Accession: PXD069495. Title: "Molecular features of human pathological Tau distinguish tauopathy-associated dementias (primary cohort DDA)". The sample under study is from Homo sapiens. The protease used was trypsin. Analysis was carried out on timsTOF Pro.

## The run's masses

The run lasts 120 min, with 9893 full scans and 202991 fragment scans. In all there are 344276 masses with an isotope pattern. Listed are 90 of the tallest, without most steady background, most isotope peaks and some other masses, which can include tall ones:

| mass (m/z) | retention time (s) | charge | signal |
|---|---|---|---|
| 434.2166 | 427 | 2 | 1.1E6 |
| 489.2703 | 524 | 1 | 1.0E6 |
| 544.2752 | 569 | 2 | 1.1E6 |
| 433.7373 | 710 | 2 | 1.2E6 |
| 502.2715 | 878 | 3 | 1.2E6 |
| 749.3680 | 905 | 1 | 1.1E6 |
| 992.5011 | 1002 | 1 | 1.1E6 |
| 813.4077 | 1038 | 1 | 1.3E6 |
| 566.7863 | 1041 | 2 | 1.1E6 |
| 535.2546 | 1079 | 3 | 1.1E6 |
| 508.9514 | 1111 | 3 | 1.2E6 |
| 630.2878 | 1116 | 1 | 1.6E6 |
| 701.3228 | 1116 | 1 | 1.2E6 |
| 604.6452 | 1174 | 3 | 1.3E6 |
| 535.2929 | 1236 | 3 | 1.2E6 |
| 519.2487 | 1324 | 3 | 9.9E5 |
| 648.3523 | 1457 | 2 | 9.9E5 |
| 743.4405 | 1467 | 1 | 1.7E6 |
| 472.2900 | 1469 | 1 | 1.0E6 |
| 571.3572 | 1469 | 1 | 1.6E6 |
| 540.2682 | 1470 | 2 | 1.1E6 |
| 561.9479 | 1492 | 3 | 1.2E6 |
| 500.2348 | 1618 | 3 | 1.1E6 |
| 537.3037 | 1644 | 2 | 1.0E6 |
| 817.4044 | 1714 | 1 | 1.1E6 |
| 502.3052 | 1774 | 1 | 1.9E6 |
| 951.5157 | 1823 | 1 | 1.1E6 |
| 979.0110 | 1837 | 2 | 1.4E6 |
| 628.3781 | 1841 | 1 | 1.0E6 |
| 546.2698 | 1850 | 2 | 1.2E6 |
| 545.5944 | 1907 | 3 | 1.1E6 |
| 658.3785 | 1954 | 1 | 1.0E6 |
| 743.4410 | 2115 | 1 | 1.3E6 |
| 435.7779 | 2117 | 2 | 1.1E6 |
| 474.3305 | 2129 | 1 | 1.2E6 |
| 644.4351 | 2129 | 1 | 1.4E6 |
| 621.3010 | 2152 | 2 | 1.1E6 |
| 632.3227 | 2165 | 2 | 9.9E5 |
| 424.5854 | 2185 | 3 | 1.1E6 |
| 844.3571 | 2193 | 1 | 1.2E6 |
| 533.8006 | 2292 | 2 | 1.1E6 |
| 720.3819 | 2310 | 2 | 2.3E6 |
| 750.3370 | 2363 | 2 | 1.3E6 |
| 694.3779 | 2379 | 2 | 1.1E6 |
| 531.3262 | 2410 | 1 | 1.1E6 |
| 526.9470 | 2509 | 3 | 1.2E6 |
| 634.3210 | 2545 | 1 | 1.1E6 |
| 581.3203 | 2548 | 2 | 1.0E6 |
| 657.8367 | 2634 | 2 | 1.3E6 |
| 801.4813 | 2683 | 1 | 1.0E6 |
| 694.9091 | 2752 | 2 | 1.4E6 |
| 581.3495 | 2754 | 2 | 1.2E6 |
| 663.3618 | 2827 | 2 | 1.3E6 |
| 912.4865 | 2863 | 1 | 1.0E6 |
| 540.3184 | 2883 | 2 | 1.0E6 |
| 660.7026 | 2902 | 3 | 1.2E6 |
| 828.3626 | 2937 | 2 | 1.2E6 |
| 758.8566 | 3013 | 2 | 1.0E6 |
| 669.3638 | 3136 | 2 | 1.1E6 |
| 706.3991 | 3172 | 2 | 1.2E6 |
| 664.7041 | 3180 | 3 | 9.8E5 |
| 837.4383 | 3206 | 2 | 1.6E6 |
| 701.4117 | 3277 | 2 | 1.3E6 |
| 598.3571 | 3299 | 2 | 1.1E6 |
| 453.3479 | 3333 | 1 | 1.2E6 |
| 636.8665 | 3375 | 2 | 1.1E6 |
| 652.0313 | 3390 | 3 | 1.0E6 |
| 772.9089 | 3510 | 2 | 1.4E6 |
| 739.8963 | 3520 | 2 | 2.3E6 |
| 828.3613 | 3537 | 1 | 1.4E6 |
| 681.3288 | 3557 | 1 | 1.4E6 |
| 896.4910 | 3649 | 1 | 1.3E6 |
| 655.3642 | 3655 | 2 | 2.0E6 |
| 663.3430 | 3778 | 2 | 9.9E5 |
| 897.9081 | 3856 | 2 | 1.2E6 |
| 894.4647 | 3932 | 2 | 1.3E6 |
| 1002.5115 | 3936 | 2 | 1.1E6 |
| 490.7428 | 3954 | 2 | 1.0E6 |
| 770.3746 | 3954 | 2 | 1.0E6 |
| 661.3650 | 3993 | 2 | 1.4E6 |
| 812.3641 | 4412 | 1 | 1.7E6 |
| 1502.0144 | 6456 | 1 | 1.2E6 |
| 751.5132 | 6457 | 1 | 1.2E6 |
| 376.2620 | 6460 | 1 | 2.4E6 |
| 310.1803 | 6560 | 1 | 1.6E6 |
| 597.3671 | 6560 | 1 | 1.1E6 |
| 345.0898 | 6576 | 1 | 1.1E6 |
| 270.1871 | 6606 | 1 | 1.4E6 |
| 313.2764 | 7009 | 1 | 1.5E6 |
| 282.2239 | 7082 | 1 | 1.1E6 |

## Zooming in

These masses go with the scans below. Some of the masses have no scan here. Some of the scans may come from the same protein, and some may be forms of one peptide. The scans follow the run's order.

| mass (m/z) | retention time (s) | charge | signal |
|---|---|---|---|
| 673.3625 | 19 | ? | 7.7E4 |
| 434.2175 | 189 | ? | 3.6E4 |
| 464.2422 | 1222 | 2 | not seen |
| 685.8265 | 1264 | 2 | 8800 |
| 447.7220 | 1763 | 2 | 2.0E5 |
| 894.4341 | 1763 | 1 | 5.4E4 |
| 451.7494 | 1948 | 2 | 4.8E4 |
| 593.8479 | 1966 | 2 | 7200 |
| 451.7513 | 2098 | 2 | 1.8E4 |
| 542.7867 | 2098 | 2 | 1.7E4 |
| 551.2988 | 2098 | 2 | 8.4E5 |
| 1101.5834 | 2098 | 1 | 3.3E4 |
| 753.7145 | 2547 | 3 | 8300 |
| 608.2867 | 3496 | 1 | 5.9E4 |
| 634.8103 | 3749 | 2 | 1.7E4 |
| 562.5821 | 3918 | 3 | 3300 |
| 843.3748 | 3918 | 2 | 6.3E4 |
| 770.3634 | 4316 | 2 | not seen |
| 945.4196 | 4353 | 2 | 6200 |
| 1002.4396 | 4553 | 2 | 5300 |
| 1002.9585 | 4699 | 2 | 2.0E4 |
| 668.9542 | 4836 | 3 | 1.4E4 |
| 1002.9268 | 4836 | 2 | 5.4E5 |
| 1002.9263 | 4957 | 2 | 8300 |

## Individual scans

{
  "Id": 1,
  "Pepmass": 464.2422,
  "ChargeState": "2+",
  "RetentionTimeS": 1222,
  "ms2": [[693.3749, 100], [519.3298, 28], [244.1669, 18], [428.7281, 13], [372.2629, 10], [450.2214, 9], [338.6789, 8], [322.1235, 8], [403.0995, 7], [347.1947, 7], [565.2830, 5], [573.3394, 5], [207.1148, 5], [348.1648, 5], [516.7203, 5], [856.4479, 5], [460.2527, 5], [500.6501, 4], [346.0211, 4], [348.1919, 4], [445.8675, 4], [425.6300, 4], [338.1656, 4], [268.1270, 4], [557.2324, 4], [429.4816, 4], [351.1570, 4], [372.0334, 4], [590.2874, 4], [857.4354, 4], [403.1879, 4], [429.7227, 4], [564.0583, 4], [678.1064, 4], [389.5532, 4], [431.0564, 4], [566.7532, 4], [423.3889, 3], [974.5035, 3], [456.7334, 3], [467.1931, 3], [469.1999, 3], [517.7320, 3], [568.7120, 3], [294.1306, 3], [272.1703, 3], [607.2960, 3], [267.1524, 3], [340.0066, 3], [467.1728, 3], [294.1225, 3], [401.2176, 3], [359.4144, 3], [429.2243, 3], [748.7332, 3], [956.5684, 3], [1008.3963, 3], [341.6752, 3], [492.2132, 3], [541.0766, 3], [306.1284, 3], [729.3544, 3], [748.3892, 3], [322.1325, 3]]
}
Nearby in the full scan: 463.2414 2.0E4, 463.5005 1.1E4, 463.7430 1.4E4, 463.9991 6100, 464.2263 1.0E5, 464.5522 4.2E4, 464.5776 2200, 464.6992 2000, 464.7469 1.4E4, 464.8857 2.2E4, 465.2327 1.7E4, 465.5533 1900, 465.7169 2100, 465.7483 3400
Likeliest peptide: AYC(pam)FKPK, probability 0.99
Source protein: Versican core protein (VCAN, P13611)
Peak assignments: 207.1148 (a(2)); 244.1669 (y(2)); 294.1306 (C(pam)F-28 internal); 322.1235 (C(pam)F internal); 338.6789 (y(5)-17^2+); 347.1947 (y(5)^2+); 372.2629 (y(3)); 428.7281 (y(6)^2+); 450.2214 (C(pam)FK internal); 519.3298 (y(4)); 693.3749 (y(5)); 856.4479 (y(6))

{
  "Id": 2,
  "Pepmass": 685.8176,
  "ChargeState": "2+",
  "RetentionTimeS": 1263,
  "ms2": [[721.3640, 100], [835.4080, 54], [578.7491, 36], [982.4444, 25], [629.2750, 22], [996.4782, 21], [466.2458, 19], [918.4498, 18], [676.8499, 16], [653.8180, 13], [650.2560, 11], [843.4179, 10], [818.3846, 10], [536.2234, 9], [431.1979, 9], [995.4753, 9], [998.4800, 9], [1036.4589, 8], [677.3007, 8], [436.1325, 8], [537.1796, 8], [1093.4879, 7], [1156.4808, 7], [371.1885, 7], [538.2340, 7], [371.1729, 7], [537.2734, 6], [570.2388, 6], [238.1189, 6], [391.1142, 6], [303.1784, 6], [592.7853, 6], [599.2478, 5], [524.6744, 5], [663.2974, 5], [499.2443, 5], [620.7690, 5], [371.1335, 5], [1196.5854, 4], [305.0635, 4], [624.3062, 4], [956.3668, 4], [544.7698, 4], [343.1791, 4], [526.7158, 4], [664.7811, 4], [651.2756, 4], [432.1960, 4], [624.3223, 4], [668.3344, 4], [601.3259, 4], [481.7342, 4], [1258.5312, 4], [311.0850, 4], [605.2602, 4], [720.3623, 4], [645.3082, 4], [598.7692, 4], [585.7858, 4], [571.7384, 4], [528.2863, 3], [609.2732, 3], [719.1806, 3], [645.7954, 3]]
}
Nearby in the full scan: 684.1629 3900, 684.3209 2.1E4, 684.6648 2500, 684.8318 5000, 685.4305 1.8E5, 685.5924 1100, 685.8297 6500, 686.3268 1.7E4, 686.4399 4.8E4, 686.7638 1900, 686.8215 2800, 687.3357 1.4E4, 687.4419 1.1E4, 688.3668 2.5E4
Likeliest peptide: ITC(pam)M(ox)NPSAYQR, probability 0.99
Source protein: Versican core protein (VCAN, P13611)
Peak assignments: 303.1784 (y(2)); 371.1729 (b(3)-18); 436.1325 (C(pam)M(ox)N internal); 466.2458 (y(3)); 536.2234 (b(4)); 537.1796 (TC(pam)M(ox)N internal); 537.2734 (y(4)); 570.2388 (y(9)-17^2+); 578.7491 (y(9)^2+); 620.7690 (y(10)-17^2+); 624.3062 (y(5)); 629.2750 (y(10)^2+); 650.2560 (b(5)); 653.8180 (prec-64^2+); 677.3007 (prec-17^2+); 721.3640 (y(6)); 818.3846 (y(7)-17); 835.4080 (y(7)); 918.4498 (y(8)-64); 982.4444 (y(8)); 1156.4808 (y(9))

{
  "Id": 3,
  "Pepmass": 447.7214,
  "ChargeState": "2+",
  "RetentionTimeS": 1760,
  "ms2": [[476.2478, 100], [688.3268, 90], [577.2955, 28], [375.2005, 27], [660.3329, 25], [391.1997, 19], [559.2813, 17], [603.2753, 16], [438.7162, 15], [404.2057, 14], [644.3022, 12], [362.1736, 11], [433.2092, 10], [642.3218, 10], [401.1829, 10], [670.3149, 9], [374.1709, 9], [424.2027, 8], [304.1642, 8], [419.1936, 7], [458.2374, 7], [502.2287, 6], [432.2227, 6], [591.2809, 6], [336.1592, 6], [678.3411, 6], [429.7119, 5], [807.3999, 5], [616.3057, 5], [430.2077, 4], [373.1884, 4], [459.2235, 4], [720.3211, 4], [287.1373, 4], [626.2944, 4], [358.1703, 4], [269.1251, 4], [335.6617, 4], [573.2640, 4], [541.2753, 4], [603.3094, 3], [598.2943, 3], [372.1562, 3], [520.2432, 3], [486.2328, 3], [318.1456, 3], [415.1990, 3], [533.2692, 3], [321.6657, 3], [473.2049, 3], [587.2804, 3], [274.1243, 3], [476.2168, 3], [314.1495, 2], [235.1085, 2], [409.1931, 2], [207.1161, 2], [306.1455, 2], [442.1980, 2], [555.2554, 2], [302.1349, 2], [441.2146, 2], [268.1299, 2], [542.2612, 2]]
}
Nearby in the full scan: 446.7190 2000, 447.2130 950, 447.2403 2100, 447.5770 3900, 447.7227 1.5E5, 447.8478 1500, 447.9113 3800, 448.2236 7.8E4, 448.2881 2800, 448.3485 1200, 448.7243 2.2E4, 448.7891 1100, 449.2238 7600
Likeliest peptide: SFIQDER, probability 0.95
Source protein: Nuclear pore complex protein Nup98-Nup96 (NUP98, P52948)
Peak assignments: 207.1161 (a(2)); 235.1085 (b(2)); 274.1243 (y(4)^2+); 287.1373 (y(2)-17); 304.1642 (y(2)); 321.6657 (y(5)-18^2+); 401.1829 (y(3)-18); 404.2057 (y(6)^2+); 419.1936 (y(3)); 438.7162 (prec-18^2+); 458.2374 (b(4)-18); 459.2235 (b(4)-17); 476.2478 (b(4)); 573.2640 (b(5)-18); 591.2809 (b(5)); 642.3218 (y(5)-18); 660.3329 (y(5)); 720.3211 (b(6)); 807.3999 (y(6))

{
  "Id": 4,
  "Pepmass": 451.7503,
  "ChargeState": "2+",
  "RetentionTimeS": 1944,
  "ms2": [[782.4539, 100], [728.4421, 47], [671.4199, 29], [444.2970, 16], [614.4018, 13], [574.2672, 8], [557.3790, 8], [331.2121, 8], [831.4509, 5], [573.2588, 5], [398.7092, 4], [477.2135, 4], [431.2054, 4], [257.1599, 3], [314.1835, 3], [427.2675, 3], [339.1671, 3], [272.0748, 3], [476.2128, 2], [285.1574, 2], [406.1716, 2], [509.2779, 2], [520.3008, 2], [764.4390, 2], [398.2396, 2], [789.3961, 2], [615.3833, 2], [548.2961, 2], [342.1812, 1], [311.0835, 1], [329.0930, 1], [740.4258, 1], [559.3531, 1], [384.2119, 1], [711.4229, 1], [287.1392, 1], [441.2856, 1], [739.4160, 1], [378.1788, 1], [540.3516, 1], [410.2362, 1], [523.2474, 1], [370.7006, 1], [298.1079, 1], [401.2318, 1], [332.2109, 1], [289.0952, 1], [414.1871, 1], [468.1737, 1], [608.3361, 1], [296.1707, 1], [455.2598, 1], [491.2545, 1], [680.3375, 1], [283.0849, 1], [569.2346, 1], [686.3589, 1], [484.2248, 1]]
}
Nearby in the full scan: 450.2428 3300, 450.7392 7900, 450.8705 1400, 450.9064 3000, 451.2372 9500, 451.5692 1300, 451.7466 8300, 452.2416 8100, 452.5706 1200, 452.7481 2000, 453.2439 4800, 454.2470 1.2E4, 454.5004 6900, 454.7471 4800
Likeliest peptide: C(pam)GGGLLGVR, probability 0.99
Source protein: Versican core protein (VCAN, P13611)
Peak assignments: 257.1599 (y(2)-17); 285.1574 (GGGL internal); 289.0952 (b(3)); 314.1835 (y(3)-17); 331.2121 (y(3)); 427.2675 (y(4)-17); 444.2970 (y(4)); 540.3516 (y(5)-17); 557.3790 (y(5)); 614.4018 (y(6)); 671.4199 (y(7)); 711.4229 (y(8)-17); 728.4421 (y(8))

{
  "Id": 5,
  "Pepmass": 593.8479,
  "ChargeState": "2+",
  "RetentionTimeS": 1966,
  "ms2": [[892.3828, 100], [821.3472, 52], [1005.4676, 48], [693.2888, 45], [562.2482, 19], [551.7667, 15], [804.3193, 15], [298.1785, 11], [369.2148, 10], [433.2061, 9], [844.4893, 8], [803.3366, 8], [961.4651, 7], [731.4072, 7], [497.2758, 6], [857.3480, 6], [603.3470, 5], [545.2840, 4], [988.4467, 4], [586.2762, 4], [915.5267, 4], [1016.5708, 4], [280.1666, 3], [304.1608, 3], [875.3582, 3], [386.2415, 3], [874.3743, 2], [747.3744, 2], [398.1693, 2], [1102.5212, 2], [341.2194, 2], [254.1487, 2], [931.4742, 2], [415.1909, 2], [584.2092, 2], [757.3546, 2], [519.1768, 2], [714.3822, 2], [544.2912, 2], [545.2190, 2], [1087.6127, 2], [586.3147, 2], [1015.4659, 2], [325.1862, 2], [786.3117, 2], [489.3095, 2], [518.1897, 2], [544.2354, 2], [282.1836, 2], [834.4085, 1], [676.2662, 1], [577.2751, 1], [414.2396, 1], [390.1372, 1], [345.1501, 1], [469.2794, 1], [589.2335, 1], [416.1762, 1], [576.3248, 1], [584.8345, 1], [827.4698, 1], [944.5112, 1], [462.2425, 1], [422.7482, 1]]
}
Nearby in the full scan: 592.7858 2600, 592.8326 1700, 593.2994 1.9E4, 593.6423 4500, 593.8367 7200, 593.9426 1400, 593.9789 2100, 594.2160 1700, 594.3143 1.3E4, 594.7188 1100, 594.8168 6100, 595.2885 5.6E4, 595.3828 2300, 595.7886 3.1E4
Likeliest peptide: VATALQNLQTK, probability 0.90
Source protein: Vinculin (VCL, P18206)
Peak assignments: 254.1487 (b(3)-18); 325.1862 (b(4)-18); 414.2396 (y(7)-17^2+); 422.7482 (y(7)^2+); 584.8345 (prec-18^2+); 586.3147 (y(5)-17); 603.3470 (y(5)); 714.3822 (y(6)-17); 731.4072 (y(6)); 827.4698 (y(7)-17); 844.4893 (y(7)); 915.5267 (y(8)); 1016.5708 (y(9)); 1087.6127 (y(10))

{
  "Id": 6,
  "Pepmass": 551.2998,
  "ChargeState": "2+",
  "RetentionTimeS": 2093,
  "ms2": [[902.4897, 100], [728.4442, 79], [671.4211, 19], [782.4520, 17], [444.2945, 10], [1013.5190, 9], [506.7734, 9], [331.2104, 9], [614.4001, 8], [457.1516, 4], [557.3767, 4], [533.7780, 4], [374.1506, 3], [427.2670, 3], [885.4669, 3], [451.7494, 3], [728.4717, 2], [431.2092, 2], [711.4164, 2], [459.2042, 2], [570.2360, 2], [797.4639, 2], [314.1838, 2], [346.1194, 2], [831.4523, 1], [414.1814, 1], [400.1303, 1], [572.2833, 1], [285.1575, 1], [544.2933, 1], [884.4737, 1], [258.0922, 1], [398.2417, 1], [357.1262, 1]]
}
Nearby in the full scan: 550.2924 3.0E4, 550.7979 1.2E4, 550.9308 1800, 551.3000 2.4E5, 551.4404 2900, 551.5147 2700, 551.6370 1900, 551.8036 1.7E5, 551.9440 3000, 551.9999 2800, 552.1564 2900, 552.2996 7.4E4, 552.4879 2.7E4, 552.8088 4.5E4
Relative to scan 4, the neutral mass is about 199.10 Da heavier. The peaks in common include scan 4's y(3), y(4), y(5), y(6), y(7) and y(8).
Likeliest peptide: AQC(pam)GGGLLGVR, probability 0.99
Source protein: Versican core protein (VCAN, P13611)
Peak assignments: 285.1575 (GGGL internal); 314.1838 (y(3)-17); 331.2104 (y(3)); 346.1194 (C(pam)GGG internal); 357.1262 (b(3)-17); 374.1506 (b(3)); 427.2670 (y(4)-17); 444.2945 (y(4)); 451.7494 (y(9)^2+); 557.3767 (y(5)); 614.4001 (y(6)); 671.4211 (y(7)); 711.4164 (y(8)-17); 728.4442 (y(8)); 885.4669 (y(9)-17); 902.4897 (y(9)); 1013.5190 (y(10)-17)

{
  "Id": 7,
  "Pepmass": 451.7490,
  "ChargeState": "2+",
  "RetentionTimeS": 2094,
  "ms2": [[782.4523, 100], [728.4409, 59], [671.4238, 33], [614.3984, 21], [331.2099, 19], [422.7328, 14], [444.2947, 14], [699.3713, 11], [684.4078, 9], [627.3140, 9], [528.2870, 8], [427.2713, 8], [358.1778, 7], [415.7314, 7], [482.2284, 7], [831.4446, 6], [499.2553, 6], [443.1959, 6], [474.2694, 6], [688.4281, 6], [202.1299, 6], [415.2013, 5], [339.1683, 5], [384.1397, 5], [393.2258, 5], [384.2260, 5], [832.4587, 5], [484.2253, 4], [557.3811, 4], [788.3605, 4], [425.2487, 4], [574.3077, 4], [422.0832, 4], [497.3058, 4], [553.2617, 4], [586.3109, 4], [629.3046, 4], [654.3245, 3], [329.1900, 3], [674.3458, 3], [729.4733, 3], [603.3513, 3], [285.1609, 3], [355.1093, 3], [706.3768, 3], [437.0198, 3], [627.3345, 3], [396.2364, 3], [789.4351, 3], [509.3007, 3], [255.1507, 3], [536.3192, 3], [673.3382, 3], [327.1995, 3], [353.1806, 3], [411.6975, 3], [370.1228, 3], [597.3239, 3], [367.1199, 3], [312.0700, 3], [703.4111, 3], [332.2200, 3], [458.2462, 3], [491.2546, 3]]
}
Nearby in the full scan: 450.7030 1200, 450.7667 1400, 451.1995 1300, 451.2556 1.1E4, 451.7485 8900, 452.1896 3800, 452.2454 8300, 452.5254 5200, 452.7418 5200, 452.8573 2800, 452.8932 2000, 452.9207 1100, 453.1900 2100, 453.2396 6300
The same precursor as scan 4, but 3 min later. Recurring here: that scan's y(3), y(4), y(5), y(6), y(7) and y(8).
Likeliest peptide: C(pam)GGGLLGVR, probability 0.99
Source protein: Versican core protein (VCAN, P13611)
Peak assignments: 331.2099 (y(3)); 427.2713 (y(4)-17); 444.2947 (y(4)); 557.3811 (y(5)); 614.3984 (y(6)); 629.3046 (b(7)); 671.4238 (y(7)); 728.4409 (y(8))

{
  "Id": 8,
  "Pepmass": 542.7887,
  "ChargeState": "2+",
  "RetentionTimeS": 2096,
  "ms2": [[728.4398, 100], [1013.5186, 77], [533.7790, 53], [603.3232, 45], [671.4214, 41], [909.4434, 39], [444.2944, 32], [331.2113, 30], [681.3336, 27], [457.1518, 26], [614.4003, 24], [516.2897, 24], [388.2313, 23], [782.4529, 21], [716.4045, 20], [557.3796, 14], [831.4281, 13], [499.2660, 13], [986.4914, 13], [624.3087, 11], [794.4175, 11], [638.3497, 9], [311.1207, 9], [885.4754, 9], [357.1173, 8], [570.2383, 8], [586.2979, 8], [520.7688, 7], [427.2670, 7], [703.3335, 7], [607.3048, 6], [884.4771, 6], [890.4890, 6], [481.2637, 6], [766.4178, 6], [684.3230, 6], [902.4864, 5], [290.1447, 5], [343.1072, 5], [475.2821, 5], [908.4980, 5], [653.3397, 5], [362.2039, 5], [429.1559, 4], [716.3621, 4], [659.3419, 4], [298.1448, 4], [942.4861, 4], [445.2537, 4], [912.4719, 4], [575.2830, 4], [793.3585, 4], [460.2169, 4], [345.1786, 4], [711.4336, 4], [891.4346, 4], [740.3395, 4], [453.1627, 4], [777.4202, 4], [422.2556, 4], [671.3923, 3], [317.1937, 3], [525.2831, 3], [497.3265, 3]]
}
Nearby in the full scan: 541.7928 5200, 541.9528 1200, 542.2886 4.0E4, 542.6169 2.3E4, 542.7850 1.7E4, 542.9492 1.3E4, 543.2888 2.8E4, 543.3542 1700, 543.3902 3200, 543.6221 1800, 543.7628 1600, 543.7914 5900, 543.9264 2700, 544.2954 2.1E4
Against scan 6, this peptide measures about 17.02 Da lighter. The peaks in common include scan 6's y(3), y(4), y(5), y(6), y(7), y(8) and y(9).
Likeliest peptide: AQ(-nh3)C(pam)GGGLLGVR, probability 0.70
Source protein: Versican core protein (VCAN, P13611), if the peptide is right
Peak assignments: 331.2113 (y(3)); 343.1072 (Q(-nh3)C(pam)G internal); 357.1173 (b(3)); 427.2670 (y(4)-17); 444.2944 (y(4)); 453.1627 (b(5)-18); 533.7790 (prec-18^2+); 557.3796 (y(5)); 614.4003 (y(6)); 671.4214 (y(7)); 728.4398 (y(8)); 793.3585 (b(9)-18); 885.4754 (y(9)-17); 902.4864 (y(9)); 1013.5186 (y(10))

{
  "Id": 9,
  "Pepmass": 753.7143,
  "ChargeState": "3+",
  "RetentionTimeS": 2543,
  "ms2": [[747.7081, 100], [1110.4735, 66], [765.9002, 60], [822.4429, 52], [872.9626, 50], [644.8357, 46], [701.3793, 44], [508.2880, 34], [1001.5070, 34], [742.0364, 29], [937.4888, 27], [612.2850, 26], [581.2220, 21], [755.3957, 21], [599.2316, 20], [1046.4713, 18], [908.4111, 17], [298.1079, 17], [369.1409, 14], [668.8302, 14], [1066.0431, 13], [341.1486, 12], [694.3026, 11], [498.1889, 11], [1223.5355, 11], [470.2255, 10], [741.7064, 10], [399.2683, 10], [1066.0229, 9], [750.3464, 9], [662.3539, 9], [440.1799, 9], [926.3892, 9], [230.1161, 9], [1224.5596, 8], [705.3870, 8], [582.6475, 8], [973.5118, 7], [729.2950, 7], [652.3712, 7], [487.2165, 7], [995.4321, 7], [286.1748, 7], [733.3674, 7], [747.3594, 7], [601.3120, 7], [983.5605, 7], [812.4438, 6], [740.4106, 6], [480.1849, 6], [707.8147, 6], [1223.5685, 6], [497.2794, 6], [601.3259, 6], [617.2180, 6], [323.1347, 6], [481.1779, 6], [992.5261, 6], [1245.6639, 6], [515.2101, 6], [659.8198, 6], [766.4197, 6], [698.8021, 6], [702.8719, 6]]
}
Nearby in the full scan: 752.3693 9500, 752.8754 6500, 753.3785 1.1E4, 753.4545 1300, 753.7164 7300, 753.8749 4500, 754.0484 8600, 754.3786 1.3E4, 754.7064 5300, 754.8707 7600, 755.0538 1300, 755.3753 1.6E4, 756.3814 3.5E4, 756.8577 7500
Likeliest peptide: QEGAETLELSADGRPVTTQTR, probability 0.99
Source protein: Vesicular glutamate transporter 1 (SLC17A7, Q9P2U7)
Peak assignments: 230.1161 (a(2)); 298.1079 (b(3)-17); 369.1409 (b(4)-17); 487.2165 (a(5)); 498.1889 (b(5)-17); 508.2880 (y(9)^2+); 515.2101 (b(5)); 599.2316 (b(6)-17); 601.3120 (y(11)^2+); 644.8357 (y(12)^2+); 701.3793 (y(13)^2+); 705.3870 (y(6)); 747.7081 (prec-18^3+); 765.9002 (y(14)^2+); 822.4429 (y(15)^2+); 872.9626 (y(16)^2+); 937.4888 (y(17)^2+); 1001.5070 (y(19)^2+); 1066.0431 (y(20)^2+)

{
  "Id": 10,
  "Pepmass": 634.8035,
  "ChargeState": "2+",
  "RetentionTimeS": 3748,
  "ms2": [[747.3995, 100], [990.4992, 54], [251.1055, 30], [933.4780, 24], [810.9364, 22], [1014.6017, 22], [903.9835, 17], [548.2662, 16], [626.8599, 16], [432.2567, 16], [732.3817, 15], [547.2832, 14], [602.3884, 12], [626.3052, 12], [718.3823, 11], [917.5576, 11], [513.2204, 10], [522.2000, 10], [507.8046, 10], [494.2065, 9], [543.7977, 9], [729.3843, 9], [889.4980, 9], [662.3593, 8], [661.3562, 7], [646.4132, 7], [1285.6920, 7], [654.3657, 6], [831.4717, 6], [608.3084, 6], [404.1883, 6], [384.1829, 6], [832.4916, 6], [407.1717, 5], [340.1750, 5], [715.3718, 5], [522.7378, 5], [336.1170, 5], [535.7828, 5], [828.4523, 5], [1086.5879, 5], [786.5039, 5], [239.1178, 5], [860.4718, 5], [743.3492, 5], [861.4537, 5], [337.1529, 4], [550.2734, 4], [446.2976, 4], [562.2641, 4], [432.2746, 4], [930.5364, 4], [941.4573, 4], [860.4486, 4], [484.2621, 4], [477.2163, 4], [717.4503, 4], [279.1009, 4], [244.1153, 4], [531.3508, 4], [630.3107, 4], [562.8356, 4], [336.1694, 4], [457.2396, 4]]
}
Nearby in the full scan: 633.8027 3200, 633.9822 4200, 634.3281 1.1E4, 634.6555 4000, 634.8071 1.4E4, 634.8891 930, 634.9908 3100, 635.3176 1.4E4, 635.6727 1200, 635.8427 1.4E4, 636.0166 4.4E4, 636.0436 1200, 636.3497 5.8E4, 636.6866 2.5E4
Likeliest peptide: DYGWLSDASVR, probability 0.99
Source protein: Versican core protein (VCAN, P13611)
Peak assignments: 251.1055 (a(2)); 279.1009 (b(2)); 336.1170 (b(3)); 407.1717 (YGW internal); 432.2567 (y(4)); 494.2065 (a(4)); 522.2000 (b(4)); 547.2832 (y(5)); 729.3843 (y(7)-18); 747.3995 (y(7)); 933.4780 (y(8)); 990.4992 (y(9))

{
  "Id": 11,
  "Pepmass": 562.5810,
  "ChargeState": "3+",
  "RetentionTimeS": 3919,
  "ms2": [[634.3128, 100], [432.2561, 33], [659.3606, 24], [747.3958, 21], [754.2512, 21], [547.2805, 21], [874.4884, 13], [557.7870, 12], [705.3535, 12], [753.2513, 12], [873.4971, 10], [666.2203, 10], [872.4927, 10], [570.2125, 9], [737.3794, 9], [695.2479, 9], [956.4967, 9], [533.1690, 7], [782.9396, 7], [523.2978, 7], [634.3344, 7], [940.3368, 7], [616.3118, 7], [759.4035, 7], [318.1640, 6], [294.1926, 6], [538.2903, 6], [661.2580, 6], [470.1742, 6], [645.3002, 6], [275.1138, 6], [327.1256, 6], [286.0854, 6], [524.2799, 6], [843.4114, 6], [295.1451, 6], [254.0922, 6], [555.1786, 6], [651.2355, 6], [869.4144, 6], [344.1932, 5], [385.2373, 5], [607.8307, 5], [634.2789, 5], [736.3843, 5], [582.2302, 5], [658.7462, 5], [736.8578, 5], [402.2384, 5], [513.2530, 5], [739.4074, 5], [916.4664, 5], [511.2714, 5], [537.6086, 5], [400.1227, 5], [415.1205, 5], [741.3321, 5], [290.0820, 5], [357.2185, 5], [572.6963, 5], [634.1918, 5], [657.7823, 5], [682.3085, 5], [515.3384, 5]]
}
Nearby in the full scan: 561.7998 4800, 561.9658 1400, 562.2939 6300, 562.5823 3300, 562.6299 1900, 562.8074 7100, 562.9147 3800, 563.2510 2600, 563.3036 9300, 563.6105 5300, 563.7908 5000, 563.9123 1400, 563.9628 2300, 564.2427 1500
Compared with scan 10, this peptide measures about 417.13 Da heavier. The peaks in common include that scan's y(4), y(5) and y(7). Shifted by that mass: that scan's b(3) to 753.2513 (b(6) here).
Likeliest peptide: DQC(pam)DYGWLSDASVR, probability 0.90
Source protein: Versican core protein (VCAN, P13611)
Peak assignments: 344.1932 (y(3)-17); 400.1227 (b(3)-18); 432.2561 (y(4)); 533.1690 (b(4)); 547.2805 (y(5)); 616.3118 (y(6)-18); 634.3128 (y(6)); 747.3958 (y(7)); 753.2513 (b(6))

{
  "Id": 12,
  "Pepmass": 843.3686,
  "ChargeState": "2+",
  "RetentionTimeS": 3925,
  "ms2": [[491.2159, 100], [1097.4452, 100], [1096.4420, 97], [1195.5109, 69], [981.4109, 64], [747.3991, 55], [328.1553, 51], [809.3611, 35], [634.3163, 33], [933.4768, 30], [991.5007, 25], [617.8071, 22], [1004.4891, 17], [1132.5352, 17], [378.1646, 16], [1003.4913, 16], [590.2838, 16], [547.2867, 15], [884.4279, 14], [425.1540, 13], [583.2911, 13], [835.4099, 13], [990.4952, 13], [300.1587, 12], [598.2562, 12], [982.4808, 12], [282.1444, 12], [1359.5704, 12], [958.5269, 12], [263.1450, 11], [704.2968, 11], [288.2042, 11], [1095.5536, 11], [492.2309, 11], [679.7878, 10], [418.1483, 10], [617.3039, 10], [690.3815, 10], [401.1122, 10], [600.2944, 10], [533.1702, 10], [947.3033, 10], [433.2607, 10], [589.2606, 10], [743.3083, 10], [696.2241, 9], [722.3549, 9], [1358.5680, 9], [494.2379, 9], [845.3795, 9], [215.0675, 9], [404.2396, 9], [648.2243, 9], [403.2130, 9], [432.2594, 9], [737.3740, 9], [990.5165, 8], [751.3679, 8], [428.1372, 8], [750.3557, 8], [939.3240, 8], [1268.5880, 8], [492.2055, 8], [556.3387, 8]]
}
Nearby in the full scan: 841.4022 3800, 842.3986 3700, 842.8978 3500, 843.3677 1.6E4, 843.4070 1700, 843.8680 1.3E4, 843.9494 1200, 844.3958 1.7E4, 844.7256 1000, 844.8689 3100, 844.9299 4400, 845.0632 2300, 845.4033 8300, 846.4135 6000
The same neutral mass as scan 11, at another charge and at about the same time. Recurring here: that scan's b(4), y(4), y(5), y(6) and y(7).
Likeliest peptide: DQC(pam)DYGWLSDASVR, probability 0.99
Source protein: Versican core protein (VCAN, P13611)
Peak assignments: 401.1122 (b(3)-17); 432.2594 (y(4)); 533.1702 (b(4)); 547.2867 (y(5)); 634.3163 (y(6)); 696.2241 (b(5)); 747.3991 (y(7)); 933.4768 (y(8)); 939.3240 (b(7)); 990.4952 (y(9)); 1268.5880 (y(11))

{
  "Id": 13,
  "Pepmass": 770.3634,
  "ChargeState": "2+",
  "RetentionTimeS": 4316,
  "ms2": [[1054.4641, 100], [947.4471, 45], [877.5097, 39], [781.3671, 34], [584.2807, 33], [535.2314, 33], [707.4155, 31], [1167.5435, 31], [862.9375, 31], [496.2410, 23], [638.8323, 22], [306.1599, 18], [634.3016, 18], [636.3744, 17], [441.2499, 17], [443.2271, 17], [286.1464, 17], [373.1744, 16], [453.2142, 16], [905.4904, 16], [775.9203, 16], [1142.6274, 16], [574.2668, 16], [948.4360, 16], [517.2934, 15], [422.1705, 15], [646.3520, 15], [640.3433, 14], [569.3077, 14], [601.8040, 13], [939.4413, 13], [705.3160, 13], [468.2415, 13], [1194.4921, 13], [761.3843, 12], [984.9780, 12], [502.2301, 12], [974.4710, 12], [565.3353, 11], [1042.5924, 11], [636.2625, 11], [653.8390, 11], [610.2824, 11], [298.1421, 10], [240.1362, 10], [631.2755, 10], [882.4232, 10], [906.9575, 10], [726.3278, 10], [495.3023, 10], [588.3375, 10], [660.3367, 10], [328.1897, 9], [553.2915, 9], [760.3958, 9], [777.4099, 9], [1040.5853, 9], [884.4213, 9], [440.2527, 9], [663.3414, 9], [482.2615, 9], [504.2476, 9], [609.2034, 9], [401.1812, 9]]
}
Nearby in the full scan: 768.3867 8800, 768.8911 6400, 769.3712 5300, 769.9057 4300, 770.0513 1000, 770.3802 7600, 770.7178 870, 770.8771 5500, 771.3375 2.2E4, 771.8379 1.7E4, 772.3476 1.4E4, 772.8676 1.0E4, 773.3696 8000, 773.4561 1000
Likeliest peptide: DLGSLN(deam)GTFVNDMR, probability 0.99
Source protein: Centrosomal protein of 170 kDa protein B (CEP170B, Q9Y4F5)
Peak assignments: 286.1464 (b(3)); 306.1599 (y(2)); 373.1744 (b(4)); 468.2415 (b(5)-18); 535.2314 (y(4)); 584.2807 (y(10)^2+); 634.3016 (y(5)); 781.3671 (y(6)); 882.4232 (y(7)); 939.4413 (y(8)); 1054.4641 (y(9)); 1167.5435 (y(10))

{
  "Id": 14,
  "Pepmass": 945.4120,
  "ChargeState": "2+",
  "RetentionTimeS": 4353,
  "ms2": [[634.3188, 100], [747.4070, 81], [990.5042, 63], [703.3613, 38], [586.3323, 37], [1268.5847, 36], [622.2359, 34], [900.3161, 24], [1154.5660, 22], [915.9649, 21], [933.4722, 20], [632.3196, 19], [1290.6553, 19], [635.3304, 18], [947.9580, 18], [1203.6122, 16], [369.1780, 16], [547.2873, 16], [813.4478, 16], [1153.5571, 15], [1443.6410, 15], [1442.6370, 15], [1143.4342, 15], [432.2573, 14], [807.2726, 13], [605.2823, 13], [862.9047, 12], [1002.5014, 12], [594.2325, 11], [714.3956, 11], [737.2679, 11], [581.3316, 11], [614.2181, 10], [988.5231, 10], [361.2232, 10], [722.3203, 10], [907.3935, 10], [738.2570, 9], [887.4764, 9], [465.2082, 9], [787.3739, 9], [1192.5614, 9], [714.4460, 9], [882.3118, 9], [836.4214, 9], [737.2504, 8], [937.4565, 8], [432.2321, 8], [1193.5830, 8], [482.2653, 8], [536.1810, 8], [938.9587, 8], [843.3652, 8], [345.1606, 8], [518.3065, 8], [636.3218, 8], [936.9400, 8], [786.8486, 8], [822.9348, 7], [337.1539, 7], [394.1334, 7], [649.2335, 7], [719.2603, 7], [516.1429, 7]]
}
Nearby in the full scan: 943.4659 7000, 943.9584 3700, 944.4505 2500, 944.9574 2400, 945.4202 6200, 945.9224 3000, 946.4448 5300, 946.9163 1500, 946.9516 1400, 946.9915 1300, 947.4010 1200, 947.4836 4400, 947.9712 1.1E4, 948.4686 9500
Relative to scan 12, the neutral mass is about 204.09 Da heavier. Shared peaks include scan 12's y(4), y(5), y(6), y(7), y(8), y(9) and y(11). Shifted by that mass: that scan's b(4) to 737.2504 (b(6) here), b(5) to 900.3161 (b(7) here), b(7) to 1143.4342 (b(9) here).
Likeliest peptide: GFDQC(pam)DYGWLSDASVR, probability 0.99
Source protein: Versican core protein (VCAN, P13611)
Peak assignments: 361.2232 (y(3)); 432.2573 (y(4)); 547.2873 (y(5)); 594.2325 (a(5)); 622.2359 (b(5)); 634.3188 (y(6)); 737.2504 (b(6)); 747.4070 (y(7)); 843.3652 (y(14)^2+); 882.3118 (b(7)-18); 900.3161 (b(7)); 933.4722 (y(8)); 990.5042 (y(9)); 1143.4342 (b(9)); 1153.5571 (y(10)); 1154.5660 (y(10) 13C); 1268.5847 (y(11)); 1442.6370 (y(12)); 1443.6410 (y(12) 13C)

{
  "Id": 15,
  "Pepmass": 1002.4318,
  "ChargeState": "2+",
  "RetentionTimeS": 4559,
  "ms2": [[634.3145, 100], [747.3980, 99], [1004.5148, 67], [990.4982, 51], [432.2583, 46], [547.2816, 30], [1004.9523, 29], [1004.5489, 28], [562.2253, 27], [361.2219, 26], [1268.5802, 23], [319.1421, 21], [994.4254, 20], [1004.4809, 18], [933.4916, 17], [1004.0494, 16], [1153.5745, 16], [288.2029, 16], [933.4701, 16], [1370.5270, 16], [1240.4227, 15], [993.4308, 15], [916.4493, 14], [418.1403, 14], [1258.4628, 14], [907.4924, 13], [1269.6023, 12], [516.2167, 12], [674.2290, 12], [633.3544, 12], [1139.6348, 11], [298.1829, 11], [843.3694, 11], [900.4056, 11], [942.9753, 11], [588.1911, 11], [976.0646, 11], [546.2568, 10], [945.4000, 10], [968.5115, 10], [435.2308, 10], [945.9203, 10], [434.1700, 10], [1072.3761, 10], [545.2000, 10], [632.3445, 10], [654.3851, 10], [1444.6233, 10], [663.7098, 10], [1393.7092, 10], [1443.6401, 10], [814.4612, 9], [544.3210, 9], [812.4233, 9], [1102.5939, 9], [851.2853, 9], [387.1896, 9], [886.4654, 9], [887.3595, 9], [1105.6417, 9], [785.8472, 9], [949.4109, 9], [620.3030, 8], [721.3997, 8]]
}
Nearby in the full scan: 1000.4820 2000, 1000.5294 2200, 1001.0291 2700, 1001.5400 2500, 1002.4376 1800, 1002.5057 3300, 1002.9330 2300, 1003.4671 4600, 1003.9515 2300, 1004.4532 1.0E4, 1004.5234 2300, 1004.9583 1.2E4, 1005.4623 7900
Relative to scan 14, this peptide measures about 114.04 Da heavier. The peaks in common include scan 14's y(5), y(6), y(7), y(8), y(9), y(10), y(11) and y(14)^2+. Moved by the same mass: scan 14's b(6) to 851.2853 (b(7) here).
Likeliest peptide: NGFDQC(pam)DYGWLSDASVR, probability 0.99
Source protein: Versican core protein (VCAN, P13611)
Peak assignments: 319.1421 (b(3)); 361.2219 (y(3)); 387.1896 (LSDA internal); 418.1403 (DQC(pam) internal); 432.2583 (y(4)); 434.1700 (b(4)); 545.2000 (b(5)-17); 547.2816 (y(5)); 562.2253 (b(5)); 634.3145 (y(6)); 747.3980 (y(7)); 785.8472 (y(13)^2+); 843.3694 (y(14)^2+); 851.2853 (b(7)); 916.4493 (y(8)-17); 933.4701 (y(8)); 945.4000 (y(16)^2+); 990.4982 (y(9)); 993.4308 (prec-18^2+); 1153.5745 (y(10)); 1240.4227 (b(10)-17); 1268.5802 (y(11)); 1370.5270 (b(11))

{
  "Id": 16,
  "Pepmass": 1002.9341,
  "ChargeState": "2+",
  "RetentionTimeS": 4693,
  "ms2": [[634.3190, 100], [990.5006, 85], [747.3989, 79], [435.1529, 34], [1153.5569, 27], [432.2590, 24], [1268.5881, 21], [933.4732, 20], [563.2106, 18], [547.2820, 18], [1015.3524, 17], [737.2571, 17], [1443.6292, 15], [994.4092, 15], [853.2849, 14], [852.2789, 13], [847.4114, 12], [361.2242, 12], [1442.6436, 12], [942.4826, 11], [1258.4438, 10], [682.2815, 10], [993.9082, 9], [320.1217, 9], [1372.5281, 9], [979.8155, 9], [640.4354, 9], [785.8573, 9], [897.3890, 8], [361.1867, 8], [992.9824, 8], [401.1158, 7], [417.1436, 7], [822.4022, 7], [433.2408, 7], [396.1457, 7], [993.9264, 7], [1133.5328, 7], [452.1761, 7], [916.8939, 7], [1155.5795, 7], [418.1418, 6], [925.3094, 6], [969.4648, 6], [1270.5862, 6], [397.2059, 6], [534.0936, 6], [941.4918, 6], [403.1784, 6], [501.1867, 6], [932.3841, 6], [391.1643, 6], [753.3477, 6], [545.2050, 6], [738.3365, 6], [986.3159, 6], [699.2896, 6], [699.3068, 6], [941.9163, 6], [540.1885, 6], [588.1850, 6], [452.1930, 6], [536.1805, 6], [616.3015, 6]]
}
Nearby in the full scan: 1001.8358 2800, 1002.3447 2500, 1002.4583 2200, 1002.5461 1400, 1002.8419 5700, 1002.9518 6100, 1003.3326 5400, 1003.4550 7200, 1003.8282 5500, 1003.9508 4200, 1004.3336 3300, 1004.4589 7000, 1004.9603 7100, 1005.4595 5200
Against scan 15, the neutral mass is about 1.00 Da heavier. The peaks in common include that scan's y(5), y(6), y(7), y(8), y(9), y(10), y(11) and y(13)^2+. Moved by the same mass: that scan's b(7) to 852.2789.
Likeliest peptide: N(deam)GFDQC(pam)DYGWLSDASVR, probability 0.99
Source protein: Versican core protein (VCAN, P13611)
Peak assignments: 320.1217 (b(3)); 361.2242 (y(3)); 391.1643 (FDQ internal); 417.1436 (b(4)-18); 418.1418 (DQC(pam) internal); 432.2590 (y(4)); 435.1529 (b(4)); 545.2050 (b(5)-18); 547.2820 (y(5)); 563.2106 (b(5)); 616.3015 (y(6)-18); 634.3190 (y(6)); 737.2571 (b(6)); 747.3989 (y(7)); 785.8573 (y(13)^2+); 852.2789 (b(7)); 853.2849 (b(7) 13C); 916.8939 (y(15)^2+); 933.4732 (y(8)); 990.5006 (y(9)); 993.9264 (prec-18^2+); 994.4092 (prec-17^2+); 1015.3524 (b(8)); 1153.5569 (y(10)); 1258.4438 (b(10)); 1268.5881 (y(11)); 1442.6436 (y(12))

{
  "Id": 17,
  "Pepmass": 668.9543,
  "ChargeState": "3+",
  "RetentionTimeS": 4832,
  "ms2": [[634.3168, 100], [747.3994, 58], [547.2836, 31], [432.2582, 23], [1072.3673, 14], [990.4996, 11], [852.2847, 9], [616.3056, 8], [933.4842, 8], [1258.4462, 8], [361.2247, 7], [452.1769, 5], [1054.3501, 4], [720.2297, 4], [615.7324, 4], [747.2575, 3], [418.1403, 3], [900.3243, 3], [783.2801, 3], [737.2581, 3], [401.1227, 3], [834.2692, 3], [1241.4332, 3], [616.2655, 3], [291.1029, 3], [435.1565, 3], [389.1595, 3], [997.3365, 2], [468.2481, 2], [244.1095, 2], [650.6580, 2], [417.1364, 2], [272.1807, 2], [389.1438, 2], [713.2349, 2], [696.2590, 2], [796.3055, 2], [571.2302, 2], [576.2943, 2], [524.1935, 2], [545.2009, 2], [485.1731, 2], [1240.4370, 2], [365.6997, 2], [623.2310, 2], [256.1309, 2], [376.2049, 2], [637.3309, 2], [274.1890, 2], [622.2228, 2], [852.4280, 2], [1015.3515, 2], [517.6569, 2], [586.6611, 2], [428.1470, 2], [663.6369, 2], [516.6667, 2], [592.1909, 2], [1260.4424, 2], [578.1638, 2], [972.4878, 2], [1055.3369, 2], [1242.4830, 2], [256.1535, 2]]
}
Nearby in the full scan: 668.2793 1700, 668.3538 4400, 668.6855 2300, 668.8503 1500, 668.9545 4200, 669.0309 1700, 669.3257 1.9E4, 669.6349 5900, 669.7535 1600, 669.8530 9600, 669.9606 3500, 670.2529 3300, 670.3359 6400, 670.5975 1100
Same neutral mass as scan 16, in a different charge state, but 2 min later. The peaks in common include scan 16's b(10), y(3), y(4), y(5), y(6), y(7), y(8) and y(9).
Likeliest peptide: N(deam)GFDQC(pam)DYGWLSDASVR, probability 0.98
Source protein: Versican core protein (VCAN, P13611)
Peak assignments: 244.1095 (GW internal); 274.1890 (y(2)); 361.2247 (y(3)); 417.1364 (b(4)-18); 418.1403 (DQC(pam) internal); 432.2582 (y(4)); 435.1565 (b(4)); 545.2009 (b(5)-18); 547.2836 (y(5)); 616.3056 (y(6)-18); 634.3168 (y(6)); 720.2297 (b(6)-17); 737.2581 (b(6)); 747.3994 (y(7)); 834.2692 (b(7)-18); 852.2847 (b(7)); 933.4842 (y(8)); 972.4878 (y(9)-18); 990.4996 (y(9)); 997.3365 (b(8)-18); 1015.3515 (b(8)); 1054.3501 (b(9)-18); 1055.3369 (b(9)-17); 1072.3673 (b(9)); 1240.4370 (b(10)-18); 1241.4332 (b(10)-17); 1258.4462 (b(10))

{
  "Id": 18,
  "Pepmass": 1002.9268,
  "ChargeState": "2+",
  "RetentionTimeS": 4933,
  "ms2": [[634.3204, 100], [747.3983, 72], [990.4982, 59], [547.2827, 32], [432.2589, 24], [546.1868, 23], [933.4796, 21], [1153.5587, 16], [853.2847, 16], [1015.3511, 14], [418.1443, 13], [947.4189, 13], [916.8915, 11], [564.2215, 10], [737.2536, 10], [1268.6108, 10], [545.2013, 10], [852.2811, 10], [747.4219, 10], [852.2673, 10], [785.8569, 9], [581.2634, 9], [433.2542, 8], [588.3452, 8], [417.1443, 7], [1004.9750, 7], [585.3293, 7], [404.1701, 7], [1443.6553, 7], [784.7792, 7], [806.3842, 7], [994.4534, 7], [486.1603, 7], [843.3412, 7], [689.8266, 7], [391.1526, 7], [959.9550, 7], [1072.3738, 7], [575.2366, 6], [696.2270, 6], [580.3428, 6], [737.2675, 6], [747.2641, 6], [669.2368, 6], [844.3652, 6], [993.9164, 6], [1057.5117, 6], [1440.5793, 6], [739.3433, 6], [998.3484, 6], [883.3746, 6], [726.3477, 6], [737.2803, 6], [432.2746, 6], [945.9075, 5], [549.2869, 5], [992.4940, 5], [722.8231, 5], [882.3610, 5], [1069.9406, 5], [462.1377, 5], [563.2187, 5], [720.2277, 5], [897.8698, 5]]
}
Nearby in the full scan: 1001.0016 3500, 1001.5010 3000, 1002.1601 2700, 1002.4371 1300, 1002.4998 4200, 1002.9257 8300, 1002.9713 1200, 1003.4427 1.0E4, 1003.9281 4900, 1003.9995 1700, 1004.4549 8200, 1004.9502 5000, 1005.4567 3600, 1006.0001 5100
Same neutral mass as scan 17, in a different charge state, but 2 min later. Recurring here: that scan's b(8), b(9), y(4), y(5), y(6), y(7), y(8) and y(9).
Likeliest peptide: N(deam)GFDQC(pam)DYGWLSDASVR, probability 0.95
Source protein: Versican core protein (VCAN, P13611)
Peak assignments: 417.1443 (b(4)-18); 432.2589 (y(4)); 545.2013 (b(5)-18); 546.1868 (b(5)-17); 547.2827 (y(5)); 563.2187 (b(5)); 634.3204 (y(6)); 720.2277 (b(6)-17); 737.2536 (b(6)); 747.3983 (y(7)); 785.8569 (y(13)^2+); 852.2811 (b(7)); 916.8915 (y(15)^2+); 933.4796 (y(8)); 990.4982 (y(9)); 993.9164 (prec-18^2+); 1015.3511 (b(8)); 1072.3738 (b(9)); 1153.5587 (y(10)); 1268.6108 (y(11)); 1440.5793 (b(12)-18)

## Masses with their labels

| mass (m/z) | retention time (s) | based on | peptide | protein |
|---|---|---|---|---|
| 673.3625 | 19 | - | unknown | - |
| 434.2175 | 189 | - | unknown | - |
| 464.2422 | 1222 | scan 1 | AYC(pam)FKPK | VCAN |
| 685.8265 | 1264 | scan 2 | ITC(pam)M(ox)NPSAYQR | VCAN |
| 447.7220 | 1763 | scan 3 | SFIQDER | NUP98 |
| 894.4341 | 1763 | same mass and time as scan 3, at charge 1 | SFIQDER | NUP98 |
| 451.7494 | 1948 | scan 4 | C(pam)GGGLLGVR | VCAN |
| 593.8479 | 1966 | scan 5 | VATALQNLQTK | VCL |
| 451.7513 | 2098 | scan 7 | C(pam)GGGLLGVR | VCAN |
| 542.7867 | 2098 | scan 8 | AQ(-nh3)C(pam)GGGLLGVR (uncertain) | VCAN, if the peptide is right |
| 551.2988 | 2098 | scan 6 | AQC(pam)GGGLLGVR | VCAN |
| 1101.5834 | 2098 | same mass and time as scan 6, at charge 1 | AQC(pam)GGGLLGVR | VCAN |
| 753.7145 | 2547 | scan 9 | QEGAETLELSADGRPVTTQTR | SLC17A7 |
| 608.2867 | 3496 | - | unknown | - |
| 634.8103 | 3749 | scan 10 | DYGWLSDASVR | VCAN |
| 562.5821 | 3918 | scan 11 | DQC(pam)DYGWLSDASVR | VCAN |
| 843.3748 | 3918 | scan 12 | DQC(pam)DYGWLSDASVR | VCAN |
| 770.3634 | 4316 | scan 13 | DLGSLN(deam)GTFVNDMR | CEP170B |
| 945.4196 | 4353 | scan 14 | GFDQC(pam)DYGWLSDASVR | VCAN |
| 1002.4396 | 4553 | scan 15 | NGFDQC(pam)DYGWLSDASVR | VCAN |
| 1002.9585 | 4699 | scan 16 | N(deam)GFDQC(pam)DYGWLSDASVR | VCAN |
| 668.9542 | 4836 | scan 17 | N(deam)GFDQC(pam)DYGWLSDASVR | VCAN |
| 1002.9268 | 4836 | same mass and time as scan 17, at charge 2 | N(deam)GFDQC(pam)DYGWLSDASVR | VCAN |
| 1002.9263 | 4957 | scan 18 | N(deam)GFDQC(pam)DYGWLSDASVR | VCAN |

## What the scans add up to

- Scans 1, 2, 4, 6, 7, 10, 11, 12, 14, 15, 16, 17 and 18: 8 peptides of Versican core protein (VCAN, P13611). These scans cover residues 289-305, 313-323, 343-349 and 3350-3360 of its 3396 residues. Scan 8 may belong here too.